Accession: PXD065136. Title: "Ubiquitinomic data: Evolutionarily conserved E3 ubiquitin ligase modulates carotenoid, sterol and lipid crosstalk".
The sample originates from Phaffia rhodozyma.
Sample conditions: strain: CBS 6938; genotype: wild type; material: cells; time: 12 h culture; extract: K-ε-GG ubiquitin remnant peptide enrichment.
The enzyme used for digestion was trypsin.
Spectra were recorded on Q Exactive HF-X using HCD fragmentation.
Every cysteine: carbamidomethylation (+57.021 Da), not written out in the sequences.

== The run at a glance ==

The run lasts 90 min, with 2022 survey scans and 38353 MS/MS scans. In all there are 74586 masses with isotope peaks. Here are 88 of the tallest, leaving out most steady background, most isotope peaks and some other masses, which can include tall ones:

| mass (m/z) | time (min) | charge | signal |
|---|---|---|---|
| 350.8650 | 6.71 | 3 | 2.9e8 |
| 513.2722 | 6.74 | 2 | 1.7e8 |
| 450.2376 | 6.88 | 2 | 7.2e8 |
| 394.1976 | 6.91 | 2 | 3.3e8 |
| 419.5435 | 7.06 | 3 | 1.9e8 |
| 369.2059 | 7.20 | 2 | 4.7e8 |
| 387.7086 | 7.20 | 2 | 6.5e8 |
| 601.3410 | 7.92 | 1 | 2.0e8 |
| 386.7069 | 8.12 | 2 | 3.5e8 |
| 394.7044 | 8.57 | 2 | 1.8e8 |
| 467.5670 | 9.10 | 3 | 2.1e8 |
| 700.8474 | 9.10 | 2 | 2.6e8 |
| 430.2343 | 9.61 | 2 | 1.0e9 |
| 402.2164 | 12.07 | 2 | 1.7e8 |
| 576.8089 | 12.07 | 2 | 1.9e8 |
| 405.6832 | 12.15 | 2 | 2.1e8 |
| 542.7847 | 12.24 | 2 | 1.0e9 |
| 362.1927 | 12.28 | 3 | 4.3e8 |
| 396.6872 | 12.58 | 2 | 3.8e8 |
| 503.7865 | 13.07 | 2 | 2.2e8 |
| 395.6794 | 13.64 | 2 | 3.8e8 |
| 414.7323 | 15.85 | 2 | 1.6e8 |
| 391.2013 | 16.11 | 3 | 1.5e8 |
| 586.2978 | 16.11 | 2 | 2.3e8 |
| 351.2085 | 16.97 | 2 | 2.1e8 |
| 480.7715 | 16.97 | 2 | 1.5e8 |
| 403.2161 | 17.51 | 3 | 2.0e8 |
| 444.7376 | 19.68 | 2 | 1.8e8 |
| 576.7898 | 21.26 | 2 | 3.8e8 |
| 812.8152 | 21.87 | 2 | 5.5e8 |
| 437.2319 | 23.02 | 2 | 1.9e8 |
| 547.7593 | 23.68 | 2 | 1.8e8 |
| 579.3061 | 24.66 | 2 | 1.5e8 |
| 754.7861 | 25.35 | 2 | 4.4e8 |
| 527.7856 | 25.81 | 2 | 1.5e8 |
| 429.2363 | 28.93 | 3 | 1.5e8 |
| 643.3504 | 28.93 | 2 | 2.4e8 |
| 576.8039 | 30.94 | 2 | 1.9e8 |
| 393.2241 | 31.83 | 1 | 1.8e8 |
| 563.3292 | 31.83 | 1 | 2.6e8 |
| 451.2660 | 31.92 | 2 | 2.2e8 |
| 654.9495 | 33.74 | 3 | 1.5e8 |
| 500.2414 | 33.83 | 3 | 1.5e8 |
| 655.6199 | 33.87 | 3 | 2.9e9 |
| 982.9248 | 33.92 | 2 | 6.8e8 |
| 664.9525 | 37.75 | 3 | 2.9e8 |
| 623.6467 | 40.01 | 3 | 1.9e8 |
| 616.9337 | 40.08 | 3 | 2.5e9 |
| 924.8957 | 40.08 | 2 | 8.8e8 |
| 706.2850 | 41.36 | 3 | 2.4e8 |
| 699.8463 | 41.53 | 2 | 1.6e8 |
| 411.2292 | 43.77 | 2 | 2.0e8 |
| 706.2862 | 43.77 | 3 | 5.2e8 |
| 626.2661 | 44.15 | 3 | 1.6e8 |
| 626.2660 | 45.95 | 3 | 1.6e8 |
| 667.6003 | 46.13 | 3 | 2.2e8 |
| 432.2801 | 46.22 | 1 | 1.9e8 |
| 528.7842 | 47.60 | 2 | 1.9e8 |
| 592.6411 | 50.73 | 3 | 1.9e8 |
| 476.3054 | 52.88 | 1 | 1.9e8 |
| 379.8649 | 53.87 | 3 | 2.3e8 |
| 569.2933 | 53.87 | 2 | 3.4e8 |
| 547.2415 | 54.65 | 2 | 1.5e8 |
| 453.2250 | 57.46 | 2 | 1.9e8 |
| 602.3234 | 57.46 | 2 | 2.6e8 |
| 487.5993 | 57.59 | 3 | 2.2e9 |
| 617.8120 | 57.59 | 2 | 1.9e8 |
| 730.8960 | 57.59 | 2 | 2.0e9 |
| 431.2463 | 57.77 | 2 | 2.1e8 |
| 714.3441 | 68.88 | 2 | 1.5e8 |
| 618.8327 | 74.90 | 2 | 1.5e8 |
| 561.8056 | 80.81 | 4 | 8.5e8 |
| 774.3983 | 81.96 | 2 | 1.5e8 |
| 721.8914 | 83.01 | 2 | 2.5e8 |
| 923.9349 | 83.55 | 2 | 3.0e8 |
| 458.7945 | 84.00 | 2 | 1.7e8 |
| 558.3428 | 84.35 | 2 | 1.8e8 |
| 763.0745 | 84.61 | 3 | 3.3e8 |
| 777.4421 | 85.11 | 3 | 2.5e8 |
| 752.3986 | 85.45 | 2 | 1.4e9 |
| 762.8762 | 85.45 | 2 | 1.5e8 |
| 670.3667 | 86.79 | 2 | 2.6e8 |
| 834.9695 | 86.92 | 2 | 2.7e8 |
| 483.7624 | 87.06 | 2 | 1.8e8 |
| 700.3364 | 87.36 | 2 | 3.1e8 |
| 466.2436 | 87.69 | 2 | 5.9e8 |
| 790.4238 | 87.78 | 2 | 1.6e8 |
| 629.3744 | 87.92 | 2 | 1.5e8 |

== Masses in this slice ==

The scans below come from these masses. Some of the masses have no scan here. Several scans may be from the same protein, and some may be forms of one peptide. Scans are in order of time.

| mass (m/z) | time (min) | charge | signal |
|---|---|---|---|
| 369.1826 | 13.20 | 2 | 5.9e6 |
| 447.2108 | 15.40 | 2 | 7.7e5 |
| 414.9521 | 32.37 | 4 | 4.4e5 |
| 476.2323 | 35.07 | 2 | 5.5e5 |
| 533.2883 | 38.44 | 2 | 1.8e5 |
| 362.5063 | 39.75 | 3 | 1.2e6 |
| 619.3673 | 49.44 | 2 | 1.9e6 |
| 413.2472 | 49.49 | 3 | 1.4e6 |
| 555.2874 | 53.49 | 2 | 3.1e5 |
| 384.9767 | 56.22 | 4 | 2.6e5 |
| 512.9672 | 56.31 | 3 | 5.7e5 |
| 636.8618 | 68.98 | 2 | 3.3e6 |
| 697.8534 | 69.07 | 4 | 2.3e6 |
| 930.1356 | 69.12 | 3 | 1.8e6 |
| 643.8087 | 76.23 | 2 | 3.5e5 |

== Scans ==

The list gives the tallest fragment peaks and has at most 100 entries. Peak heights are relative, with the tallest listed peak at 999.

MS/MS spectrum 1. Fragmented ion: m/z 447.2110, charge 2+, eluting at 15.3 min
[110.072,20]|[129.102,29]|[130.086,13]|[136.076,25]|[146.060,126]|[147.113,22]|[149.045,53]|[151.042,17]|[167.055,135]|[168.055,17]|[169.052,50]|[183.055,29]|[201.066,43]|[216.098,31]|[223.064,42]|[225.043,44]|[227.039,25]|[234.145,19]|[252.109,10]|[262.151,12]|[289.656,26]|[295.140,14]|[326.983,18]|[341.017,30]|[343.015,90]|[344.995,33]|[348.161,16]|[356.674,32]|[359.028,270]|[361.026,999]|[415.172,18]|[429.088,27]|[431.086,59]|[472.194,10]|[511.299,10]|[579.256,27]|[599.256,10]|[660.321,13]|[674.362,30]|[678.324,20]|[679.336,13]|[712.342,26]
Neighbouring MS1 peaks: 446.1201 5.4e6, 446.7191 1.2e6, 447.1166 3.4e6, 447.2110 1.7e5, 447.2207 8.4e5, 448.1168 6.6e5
Peptide: TNVMGESR, probability 0.90
Protein: Predicted coiled-coil protein (A0A0F7SGD4, Phaffia rhodozyma)
What each peak is: b2 at 216.098; y2 at 262.151; y5 at 579.256; y6-H2O at 660.321; y6 at 678.324

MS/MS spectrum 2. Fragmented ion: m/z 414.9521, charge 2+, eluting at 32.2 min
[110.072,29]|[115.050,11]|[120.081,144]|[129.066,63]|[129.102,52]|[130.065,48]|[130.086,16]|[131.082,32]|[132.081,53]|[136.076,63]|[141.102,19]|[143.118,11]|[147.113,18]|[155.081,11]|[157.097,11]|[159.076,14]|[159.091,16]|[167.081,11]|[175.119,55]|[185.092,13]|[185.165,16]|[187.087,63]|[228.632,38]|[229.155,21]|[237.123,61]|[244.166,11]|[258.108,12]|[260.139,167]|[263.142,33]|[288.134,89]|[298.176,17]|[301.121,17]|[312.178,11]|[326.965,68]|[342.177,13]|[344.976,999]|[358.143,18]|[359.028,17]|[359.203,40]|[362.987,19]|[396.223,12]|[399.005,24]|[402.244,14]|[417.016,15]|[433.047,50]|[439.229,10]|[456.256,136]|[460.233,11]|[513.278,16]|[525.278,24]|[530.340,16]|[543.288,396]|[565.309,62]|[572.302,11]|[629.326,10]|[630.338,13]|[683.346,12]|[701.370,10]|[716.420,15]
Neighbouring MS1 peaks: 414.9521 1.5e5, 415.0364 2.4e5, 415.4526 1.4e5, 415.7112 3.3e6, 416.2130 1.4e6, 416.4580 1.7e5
Peptide: unknown

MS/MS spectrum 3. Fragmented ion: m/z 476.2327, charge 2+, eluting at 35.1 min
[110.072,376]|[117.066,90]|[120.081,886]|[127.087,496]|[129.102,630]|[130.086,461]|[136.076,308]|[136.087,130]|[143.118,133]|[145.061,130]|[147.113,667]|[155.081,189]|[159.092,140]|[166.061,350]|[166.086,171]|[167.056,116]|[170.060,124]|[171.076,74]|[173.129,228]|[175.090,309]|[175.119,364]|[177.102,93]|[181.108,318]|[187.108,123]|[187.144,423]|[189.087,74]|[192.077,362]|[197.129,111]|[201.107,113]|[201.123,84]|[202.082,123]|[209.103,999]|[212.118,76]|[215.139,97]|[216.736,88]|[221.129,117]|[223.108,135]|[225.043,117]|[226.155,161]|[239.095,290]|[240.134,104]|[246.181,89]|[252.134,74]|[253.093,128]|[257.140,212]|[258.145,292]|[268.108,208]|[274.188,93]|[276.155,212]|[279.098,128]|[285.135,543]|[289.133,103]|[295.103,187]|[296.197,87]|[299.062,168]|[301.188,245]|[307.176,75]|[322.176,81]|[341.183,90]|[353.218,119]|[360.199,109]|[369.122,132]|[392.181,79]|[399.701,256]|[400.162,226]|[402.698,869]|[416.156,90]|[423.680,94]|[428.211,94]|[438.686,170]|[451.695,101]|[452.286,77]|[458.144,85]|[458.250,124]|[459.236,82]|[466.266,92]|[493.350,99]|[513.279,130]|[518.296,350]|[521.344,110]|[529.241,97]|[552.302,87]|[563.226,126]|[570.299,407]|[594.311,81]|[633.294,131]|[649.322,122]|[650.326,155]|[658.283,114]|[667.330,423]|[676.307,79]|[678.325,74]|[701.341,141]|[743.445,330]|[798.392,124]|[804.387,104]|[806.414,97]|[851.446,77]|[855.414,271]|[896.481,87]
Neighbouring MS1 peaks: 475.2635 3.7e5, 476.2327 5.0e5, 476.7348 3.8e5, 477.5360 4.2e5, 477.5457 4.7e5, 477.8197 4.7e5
Peptide: FHDYLEK, probability 0.99
Protein: Carboxypeptidase s (A0A0F7SIS4, Phaffia rhodozyma)
What each peak is: imm(H) at 110.072; imm(F) at 120.081; y1-H2O at 129.102; y1-NH3 at 130.086; imm(Y) at 136.076; y1 at 147.113; a2 at 257.140; y2-H2O at 258.145; y2 at 276.155; b2 at 285.135; internal-DYL at 392.181; b3 at 400.162; y6++ at 402.698; internal-HDY at 416.156; internal-HDYL at 529.241; y4 at 552.302; b4 at 563.226; y5-H2O at 649.322; y5 at 667.330; b5 at 676.307; y6 at 804.387

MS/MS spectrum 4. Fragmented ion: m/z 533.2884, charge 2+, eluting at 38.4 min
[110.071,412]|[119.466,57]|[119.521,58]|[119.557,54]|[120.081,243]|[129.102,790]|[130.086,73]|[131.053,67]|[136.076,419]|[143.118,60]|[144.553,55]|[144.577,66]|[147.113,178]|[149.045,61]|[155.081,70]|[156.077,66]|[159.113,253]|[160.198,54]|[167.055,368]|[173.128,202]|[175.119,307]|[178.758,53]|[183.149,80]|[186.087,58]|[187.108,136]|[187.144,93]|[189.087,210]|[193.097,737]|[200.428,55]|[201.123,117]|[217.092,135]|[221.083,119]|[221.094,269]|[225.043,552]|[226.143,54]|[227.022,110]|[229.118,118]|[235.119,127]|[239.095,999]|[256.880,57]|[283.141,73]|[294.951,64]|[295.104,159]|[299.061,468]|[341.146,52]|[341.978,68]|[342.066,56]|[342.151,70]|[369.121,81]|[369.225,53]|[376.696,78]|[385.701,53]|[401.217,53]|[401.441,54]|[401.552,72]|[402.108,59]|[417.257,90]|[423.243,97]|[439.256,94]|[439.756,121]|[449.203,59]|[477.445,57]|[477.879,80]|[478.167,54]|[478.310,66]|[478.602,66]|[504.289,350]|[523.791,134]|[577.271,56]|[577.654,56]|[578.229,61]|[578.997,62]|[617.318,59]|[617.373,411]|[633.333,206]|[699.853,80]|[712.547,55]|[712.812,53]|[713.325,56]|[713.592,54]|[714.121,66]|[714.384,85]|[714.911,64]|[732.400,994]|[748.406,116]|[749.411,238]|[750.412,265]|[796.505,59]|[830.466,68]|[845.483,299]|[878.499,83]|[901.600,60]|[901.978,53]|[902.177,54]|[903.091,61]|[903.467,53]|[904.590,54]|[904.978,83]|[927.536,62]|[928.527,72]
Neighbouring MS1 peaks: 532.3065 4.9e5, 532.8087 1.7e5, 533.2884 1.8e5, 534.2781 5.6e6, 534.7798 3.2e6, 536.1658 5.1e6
Peptide: GYIDLSK[GG]R, probability 0.99
Protein: Eukaryotic translation initiation factor 2 subunit alpha (A0A0F7SP08, Phaffia rhodozyma)
What each peak is: imm(Y) at 136.076; y1 at 175.119; a2 at 193.097; b2 at 221.094; y2 at 417.257; y6++ at 423.243; b4 at 449.203; y3 at 504.289; y4 at 617.373; y5-H2O at 714.384; y5 at 732.400; y6 at 845.483

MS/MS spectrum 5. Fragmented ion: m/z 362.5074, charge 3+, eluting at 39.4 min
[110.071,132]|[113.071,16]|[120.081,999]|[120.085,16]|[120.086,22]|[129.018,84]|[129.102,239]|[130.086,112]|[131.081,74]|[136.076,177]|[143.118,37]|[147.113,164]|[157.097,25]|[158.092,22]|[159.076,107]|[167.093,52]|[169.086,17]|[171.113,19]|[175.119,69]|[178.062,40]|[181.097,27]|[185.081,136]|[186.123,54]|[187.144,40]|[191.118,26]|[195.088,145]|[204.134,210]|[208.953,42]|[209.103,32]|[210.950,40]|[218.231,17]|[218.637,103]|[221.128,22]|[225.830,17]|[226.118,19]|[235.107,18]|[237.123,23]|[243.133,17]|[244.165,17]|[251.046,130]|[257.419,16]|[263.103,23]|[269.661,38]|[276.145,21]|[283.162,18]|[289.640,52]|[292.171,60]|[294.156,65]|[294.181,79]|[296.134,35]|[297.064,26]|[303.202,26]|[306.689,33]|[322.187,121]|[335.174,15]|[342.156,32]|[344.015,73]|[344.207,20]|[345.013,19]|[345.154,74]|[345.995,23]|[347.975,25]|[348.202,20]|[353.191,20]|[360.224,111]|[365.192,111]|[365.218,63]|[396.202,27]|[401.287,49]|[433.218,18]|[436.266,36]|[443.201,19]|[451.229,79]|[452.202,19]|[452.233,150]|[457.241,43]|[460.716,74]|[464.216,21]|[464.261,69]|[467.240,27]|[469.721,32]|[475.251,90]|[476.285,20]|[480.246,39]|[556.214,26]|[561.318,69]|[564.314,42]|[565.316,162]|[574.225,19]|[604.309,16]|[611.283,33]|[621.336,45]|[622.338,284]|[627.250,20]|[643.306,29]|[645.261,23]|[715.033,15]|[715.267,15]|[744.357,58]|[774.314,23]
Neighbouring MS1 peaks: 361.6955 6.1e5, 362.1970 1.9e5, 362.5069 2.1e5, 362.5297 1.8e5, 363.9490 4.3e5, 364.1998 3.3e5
Peptide: FGHTYDAFK, probability 0.99
Protein: Eukaryotic translation initiation factor 2 subunit alpha (A0A0F7SP08, Phaffia rhodozyma)
What each peak is: imm(H) at 110.071; imm(F) at 120.081; y1-H2O at 129.102; y1-NH3 at 130.086; imm(Y) at 136.076; y1 at 147.113; y2 at 294.181; internal-GHT at 296.134; b3 at 342.156; y3 at 365.218; b4 at 443.201; y8-H2O++ at 460.716; y8++ at 469.721; y4 at 480.246; y5 at 643.306; y6 at 744.357; b7-H2O at 774.314

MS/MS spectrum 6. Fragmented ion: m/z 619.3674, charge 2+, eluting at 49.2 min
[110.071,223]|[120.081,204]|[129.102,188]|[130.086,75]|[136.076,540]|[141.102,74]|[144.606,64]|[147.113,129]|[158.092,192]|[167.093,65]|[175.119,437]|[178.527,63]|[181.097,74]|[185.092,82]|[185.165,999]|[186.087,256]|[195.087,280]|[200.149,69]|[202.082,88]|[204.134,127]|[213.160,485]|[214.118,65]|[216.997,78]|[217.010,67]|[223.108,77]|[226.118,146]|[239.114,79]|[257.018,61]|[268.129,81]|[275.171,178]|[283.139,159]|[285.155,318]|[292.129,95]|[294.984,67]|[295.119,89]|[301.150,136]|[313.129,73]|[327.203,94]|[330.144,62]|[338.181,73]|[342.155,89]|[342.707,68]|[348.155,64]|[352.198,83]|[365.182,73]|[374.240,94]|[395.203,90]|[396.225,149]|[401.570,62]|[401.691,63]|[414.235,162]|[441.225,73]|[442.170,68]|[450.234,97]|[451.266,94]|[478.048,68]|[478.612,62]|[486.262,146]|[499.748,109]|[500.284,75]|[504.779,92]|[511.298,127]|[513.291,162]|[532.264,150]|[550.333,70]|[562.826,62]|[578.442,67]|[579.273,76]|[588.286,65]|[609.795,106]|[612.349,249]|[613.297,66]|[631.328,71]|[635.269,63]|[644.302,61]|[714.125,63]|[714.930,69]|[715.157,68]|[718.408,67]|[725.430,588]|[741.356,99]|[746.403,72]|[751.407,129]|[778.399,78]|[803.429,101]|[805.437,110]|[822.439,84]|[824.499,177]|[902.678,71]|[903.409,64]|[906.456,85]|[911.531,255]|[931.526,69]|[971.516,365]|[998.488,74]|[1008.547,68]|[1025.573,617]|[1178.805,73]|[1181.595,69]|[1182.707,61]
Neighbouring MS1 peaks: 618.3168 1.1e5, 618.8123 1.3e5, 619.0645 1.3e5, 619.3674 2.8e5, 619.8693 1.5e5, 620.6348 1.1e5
Peptide: LVNSVLTHVAGK, probability 0.99
Protein: Eukaryotic translation initiation factor 2 subunit alpha (A0A0F7SP08, Phaffia rhodozyma)
What each peak is: imm(H) at 110.071; y1-H2O at 129.102; y1-NH3 at 130.086; y1 at 147.113; a2 at 185.165; y2 at 204.134; b2 at 213.160; y3 at 275.171; internal-VNS-H2O at 283.139; internal-VNS at 301.150; b3 at 327.203; internal-THV at 338.181; internal-LTH at 352.198; y4 at 374.240; b4-H2O at 396.225; b4 at 414.235; internal-VLTH at 451.266; y10-NH3++ at 504.779; y5 at 511.298; y10++ at 513.291; y11++ at 562.826; y6 at 612.349; y7 at 725.430; y8 at 824.499; y9 at 911.531; y10-NH3 at 1008.547; y10 at 1025.573

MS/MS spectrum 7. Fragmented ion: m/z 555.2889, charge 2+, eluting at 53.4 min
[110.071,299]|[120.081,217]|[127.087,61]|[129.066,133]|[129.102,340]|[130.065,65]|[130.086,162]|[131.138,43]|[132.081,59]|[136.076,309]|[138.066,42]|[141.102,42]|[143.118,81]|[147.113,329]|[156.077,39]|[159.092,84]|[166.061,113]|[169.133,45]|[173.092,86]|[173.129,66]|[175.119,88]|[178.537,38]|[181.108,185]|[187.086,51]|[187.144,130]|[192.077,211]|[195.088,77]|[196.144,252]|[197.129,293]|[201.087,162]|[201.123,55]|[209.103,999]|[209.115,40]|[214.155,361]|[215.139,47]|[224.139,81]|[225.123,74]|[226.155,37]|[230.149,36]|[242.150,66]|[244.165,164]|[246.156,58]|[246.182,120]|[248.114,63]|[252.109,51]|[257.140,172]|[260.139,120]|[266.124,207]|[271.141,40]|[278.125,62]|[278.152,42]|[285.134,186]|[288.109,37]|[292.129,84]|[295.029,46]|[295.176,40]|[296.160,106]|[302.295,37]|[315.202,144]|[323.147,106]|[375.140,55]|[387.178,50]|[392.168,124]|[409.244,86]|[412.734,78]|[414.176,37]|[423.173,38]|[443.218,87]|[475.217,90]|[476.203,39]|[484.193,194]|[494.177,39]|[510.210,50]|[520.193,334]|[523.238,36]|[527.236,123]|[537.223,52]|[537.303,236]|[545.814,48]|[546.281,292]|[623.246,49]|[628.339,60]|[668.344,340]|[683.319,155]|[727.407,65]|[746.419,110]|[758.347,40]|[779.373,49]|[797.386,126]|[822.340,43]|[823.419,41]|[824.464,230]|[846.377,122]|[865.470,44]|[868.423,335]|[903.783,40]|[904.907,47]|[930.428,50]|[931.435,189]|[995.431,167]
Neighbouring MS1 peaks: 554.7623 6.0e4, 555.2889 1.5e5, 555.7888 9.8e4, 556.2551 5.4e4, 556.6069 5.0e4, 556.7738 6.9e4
Peptide: QIAEMGAYVK, probability 0.99
Protein: Eukaryotic translation initiation factor 2 subunit alpha (A0A0F7SP08, Phaffia rhodozyma)
What each peak is: y1-H2O at 129.102; y1-NH3 at 130.086; imm(Y) at 136.076; y1 at 147.113; a2 at 214.155; b2-H2O at 224.139; b2-NH3 at 225.123; b2 at 242.150; y2 at 246.182; internal-GAY at 292.129; b3-H2O at 295.176; b3-NH3 at 296.160; y3 at 409.244; internal-MGAY at 423.173; y5 at 537.303; parent-H2O++ at 546.281; y6 at 668.344; b7-H2O at 683.319; y7-H2O at 779.373; y7 at 797.386; b8-H2O at 846.377; y8 at 868.423

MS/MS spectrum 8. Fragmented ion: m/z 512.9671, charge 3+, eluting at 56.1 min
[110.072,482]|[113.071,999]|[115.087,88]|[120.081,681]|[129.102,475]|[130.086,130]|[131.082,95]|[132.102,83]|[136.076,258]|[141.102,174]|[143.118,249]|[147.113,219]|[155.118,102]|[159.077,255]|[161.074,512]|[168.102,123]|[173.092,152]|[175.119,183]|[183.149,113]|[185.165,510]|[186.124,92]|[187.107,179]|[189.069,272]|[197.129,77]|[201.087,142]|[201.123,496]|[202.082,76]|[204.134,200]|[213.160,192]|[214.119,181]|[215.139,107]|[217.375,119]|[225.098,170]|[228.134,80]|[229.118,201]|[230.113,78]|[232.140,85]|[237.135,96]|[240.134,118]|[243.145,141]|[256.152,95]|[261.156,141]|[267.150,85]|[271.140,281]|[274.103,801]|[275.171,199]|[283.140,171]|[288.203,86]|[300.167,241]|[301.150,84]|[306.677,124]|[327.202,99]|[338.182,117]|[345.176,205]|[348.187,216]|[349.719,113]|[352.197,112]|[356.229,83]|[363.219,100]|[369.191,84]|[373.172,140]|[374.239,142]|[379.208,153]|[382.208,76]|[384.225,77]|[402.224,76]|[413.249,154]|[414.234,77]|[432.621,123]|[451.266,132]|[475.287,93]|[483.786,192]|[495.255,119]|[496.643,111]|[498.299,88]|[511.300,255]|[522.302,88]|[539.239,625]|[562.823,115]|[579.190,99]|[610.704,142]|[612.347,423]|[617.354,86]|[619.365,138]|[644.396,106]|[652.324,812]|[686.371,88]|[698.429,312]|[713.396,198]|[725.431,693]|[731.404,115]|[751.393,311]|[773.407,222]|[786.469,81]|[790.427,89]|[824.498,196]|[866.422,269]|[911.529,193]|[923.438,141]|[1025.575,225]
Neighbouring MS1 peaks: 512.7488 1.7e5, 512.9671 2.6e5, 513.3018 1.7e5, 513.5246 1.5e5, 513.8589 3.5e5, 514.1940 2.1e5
Relative to scan 6, the neutral mass is about 299.16 Da heavier. The peaks in common include scan 6's y4, y5, y6, y7, y8, y9, y10 and y11++. Moved by the same mass: that scan's b4 to 713.396 (b6 here).
Peptide: GK[GG]LVNSVLTHVAGK, probability 0.99
Protein: Eukaryotic translation initiation factor 2 subunit alpha (A0A0F7SP08, Phaffia rhodozyma)
What each peak is: imm(H) at 110.072; y1-H2O at 129.102; y1-NH3 at 130.086; y1 at 147.113; y2-H2O at 186.124; y2-NH3 at 187.107; y2 at 204.134; internal-VAG at 228.134; y5++ at 256.152; y3 at 275.171; b2-NH3 at 283.140; b2 at 300.167; internal-VNS at 301.150; y6++ at 306.677; internal-LVN at 327.202; internal-THV at 338.182; internal-LTH at 352.197; y4-H2O at 356.229; y7++ at 363.219; y4 at 374.239; b3 at 413.249; internal-LVNS at 414.234; internal-VLTH at 451.266; y5 at 511.300; y11++ at 562.823; y6 at 612.347; y12++ at 619.365; b6 at 713.396; y7 at 725.431; y8 at 824.498; y9 at 911.529; y10 at 1025.575
Likely interfering peptide: TGDVICFGR, 2+, precursor 512.75. Ions: b2 at 159.077; y1 at 175.119; y2 at 232.140; b3 at 274.103; b4 at 373.172; y3 at 379.208; y4 at 539.239; y5 at 652.324; y6 at 751.393; y7 at 866.422; y8 at 923.438

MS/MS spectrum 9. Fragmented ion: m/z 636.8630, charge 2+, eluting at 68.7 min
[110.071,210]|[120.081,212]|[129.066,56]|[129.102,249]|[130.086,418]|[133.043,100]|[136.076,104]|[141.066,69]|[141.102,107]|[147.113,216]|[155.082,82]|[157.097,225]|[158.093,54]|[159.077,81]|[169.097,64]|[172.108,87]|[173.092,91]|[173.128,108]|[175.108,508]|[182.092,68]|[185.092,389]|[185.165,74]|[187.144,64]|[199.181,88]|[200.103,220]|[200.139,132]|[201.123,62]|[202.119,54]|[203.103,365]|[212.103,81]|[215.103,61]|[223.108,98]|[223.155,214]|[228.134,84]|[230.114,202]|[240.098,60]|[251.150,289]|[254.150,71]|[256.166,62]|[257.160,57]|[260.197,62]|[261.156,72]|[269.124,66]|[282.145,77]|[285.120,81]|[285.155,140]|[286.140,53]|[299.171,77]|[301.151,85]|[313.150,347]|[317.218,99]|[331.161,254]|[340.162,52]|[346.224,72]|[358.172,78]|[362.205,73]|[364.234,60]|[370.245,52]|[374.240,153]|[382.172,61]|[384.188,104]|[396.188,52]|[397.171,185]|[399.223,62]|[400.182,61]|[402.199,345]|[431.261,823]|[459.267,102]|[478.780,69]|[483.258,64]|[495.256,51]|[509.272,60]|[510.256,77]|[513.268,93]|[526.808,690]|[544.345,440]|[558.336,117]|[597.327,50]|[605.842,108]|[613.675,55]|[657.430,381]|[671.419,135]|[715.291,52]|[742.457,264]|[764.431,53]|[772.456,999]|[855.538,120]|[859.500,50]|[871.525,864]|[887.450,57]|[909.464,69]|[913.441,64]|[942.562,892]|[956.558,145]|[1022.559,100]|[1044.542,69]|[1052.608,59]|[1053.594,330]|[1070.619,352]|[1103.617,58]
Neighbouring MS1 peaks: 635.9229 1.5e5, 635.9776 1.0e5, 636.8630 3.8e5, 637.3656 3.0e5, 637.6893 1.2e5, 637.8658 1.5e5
Peptide: TTQAVDLIGGGIK, probability 0.99
Protein: Carboxypeptidase s (A0A0F7SIS4, Phaffia rhodozyma)
What each peak is: y1-H2O at 129.102; y1-NH3 at 130.086; y1 at 147.113; internal-QA-CO at 172.108; a2 at 175.108; b2-H2O at 185.092; internal-QA at 200.103; internal-TQ-CO at 202.119; b2 at 203.103; internal-TQ-H2O at 212.103; internal-VD at 215.103; internal-IGG at 228.134; internal-TQ at 230.114; y2 at 260.197; internal-IGGG at 285.155; internal-AVD at 286.140; internal-QAV at 299.171; internal-TQA at 301.151; b3-H2O at 313.150; y3 at 317.218; b3 at 331.161; y4 at 374.240; b4-H2O at 384.188; internal-AVDL at 399.223; b4 at 402.199; y5 at 431.261; b5-H2O at 483.258; y11-H2O++ at 526.808; y6 at 544.345; y7 at 657.430; y8 at 772.456; y9 at 871.525; y10 at 942.562; y11-H2O at 1052.608; y11-NH3 at 1053.594; y11 at 1070.619

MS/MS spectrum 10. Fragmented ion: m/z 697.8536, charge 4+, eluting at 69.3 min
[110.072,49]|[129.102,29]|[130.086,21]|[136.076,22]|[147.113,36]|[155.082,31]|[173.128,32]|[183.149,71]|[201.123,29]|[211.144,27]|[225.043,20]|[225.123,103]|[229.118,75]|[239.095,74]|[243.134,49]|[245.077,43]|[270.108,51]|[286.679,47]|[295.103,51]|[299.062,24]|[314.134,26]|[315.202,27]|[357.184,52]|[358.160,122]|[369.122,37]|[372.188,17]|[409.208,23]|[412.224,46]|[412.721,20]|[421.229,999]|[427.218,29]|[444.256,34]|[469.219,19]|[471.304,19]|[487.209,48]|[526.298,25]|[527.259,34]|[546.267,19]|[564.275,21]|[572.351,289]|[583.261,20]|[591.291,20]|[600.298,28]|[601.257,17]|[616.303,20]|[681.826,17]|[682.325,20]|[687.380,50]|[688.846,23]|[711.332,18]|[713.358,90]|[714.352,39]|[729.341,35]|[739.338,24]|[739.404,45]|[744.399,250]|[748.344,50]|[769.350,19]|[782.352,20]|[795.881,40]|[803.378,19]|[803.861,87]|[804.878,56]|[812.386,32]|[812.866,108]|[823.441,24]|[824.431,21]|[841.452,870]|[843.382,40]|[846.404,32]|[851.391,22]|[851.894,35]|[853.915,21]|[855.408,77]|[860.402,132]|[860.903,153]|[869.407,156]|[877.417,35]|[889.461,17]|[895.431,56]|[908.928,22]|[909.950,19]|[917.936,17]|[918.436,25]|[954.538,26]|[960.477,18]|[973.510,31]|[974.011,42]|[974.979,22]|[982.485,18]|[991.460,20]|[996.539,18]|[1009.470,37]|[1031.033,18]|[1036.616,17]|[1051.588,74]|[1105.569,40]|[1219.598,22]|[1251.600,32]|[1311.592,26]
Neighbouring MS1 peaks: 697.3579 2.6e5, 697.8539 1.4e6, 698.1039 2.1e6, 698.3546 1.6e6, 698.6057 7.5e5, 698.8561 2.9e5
Peptide: [Acetyl]-SLDEK[GG]NPAYHPESLPLPGDTRPAK, probability 0.99
Protein: Carboxypeptidase s (A0A0F7SIS4, Phaffia rhodozyma)
What each peak is: imm(H) at 110.072; y1-H2O at 129.102; y1-NH3 at 130.086; imm(Y) at 136.076; y1 at 147.113; internal-PG at 155.082; internal-LP-CO at 183.149; y2-NH3 at 201.123; internal-LP at 211.144; b2-H2O at 225.123; internal-LD at 229.118; b2 at 243.134; internal-DE at 245.077; internal-PGD at 270.108; y5++ at 286.679; internal-PES at 314.134; y3 at 315.202; b3 at 358.160; internal-EK[GG] at 372.188; y8-H2O++ at 412.224; y8-NH3++ at 412.721; y8++ at 421.229; internal-PESL at 427.218; internal-PAYH at 469.219; y4 at 471.304; y10++ at 526.298; internal-PGDTR at 527.259; y5 at 572.351; internal-LDEK[GG] at 600.298; internal-DEK[GG]N at 601.257; y6 at 687.380; b5-H2O at 711.332; b5 at 729.341; y14++ at 739.404; y7 at 744.399; b12++ at 769.350; b13-H2O++ at 803.861; b13++ at 812.866; y8-H2O at 823.441; y8-NH3 at 824.431; y8 at 841.452; b6 at 843.382; b14-H2O++ at 860.402; b14-H2O++ 13C at 860.903; b14++ at 869.407; y16++ at 889.461; b15-H2O++ at 908.928; b15++ at 917.936; b15++ 13C at 918.436; y9 at 954.538; y18++ at 973.510; y18++ 13C at 974.011; y10 at 1051.588; b10 at 1311.592

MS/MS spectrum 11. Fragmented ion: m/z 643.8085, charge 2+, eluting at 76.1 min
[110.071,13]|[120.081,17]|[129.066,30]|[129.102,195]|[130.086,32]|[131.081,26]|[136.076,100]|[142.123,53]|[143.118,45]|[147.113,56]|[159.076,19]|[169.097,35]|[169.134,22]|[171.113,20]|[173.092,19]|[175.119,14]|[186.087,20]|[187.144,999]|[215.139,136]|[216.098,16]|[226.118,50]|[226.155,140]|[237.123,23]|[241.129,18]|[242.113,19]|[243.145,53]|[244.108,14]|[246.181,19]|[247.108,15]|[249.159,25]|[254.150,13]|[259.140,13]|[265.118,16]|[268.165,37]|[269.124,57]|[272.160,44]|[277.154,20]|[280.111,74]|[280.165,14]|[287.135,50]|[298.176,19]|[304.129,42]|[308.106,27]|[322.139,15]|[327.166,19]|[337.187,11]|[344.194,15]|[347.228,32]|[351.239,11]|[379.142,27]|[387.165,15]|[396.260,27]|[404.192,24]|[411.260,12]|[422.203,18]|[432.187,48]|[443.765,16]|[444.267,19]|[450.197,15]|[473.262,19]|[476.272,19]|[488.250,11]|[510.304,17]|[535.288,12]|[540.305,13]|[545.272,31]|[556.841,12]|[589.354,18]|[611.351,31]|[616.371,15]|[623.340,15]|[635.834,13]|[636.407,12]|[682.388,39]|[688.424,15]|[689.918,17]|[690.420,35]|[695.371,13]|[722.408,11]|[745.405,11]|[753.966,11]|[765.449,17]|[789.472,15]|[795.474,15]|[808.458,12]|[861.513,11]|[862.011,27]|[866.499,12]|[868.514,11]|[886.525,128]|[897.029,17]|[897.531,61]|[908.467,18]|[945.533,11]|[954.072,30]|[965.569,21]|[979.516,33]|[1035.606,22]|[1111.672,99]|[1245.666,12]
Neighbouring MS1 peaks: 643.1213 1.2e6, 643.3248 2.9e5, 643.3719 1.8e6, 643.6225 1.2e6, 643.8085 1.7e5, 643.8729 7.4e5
Peptide: CFAYEGIDAIK, probability 0.90
Protein: Eukaryotic translation initiation factor 2 subunit alpha (A0A0F7SP08, Phaffia rhodozyma)
What each peak is: imm(F) at 120.081; y1-H2O at 129.102; y1-NH3 at 130.086; imm(Y) at 136.076; y1 at 147.113; a2 at 280.111; b2 at 308.106; b3 at 379.142; y6 at 616.371; y7 at 745.405; y8 at 908.467; y9 at 979.516

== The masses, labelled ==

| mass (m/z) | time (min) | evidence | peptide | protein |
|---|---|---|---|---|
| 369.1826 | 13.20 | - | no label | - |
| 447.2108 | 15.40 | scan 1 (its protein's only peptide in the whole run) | TNVMGESR | Predicted coiled-coil protein (A0A0F7SGD4) (rests on one peptide) |
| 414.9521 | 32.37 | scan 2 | no label | - |
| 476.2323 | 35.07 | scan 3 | FHDYLEK | Carboxypeptidase s (A0A0F7SIS4) |
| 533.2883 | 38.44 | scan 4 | GYIDLSK[GG]R | Eukaryotic translation initiation factor 2 subunit alpha (A0A0F7SP08) |
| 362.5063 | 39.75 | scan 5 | FGHTYDAFK | Eukaryotic translation initiation factor 2 subunit alpha (A0A0F7SP08) |
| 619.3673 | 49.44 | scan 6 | LVNSVLTHVAGK | Eukaryotic translation initiation factor 2 subunit alpha (A0A0F7SP08) |
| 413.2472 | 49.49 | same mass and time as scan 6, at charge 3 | LVNSVLTHVAGK | Eukaryotic translation initiation factor 2 subunit alpha (A0A0F7SP08) |
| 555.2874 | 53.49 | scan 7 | QIAEMGAYVK | Eukaryotic translation initiation factor 2 subunit alpha (A0A0F7SP08) |
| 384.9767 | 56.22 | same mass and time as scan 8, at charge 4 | GK[GG]LVNSVLTHVAGK | Eukaryotic translation initiation factor 2 subunit alpha (A0A0F7SP08) |
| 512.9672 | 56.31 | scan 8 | GK[GG]LVNSVLTHVAGK | Eukaryotic translation initiation factor 2 subunit alpha (A0A0F7SP08) |
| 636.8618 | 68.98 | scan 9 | TTQAVDLIGGGIK | Carboxypeptidase s (A0A0F7SIS4) |
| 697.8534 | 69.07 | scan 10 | [Acetyl]-SLDEK[GG]NPAYHPESLPLPGDTRPAK | Carboxypeptidase s (A0A0F7SIS4) |
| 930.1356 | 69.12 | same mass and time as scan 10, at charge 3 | [Acetyl]-SLDEK[GG]NPAYHPESLPLPGDTRPAK | Carboxypeptidase s (A0A0F7SIS4) |
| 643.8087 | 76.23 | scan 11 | CFAYEGIDAIK | Eukaryotic translation initiation factor 2 subunit alpha (A0A0F7SP08) |

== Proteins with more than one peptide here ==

- Scans 3, 9 and 10: 3 peptides of Carboxypeptidase s (A0A0F7SIS4, Phaffia rhodozyma). These scans cover residues 2-25, 142-148 and 412-424 of its 607 residues.
- Scans 4, 5, 6, 7, 8 and 11: 6 peptides of Eukaryotic translation initiation factor 2 subunit alpha (A0A0F7SP08, Phaffia rhodozyma). These scans cover residues 21-30, 76-83, 100-113, 133-141 and 187-197 of its 299 residues.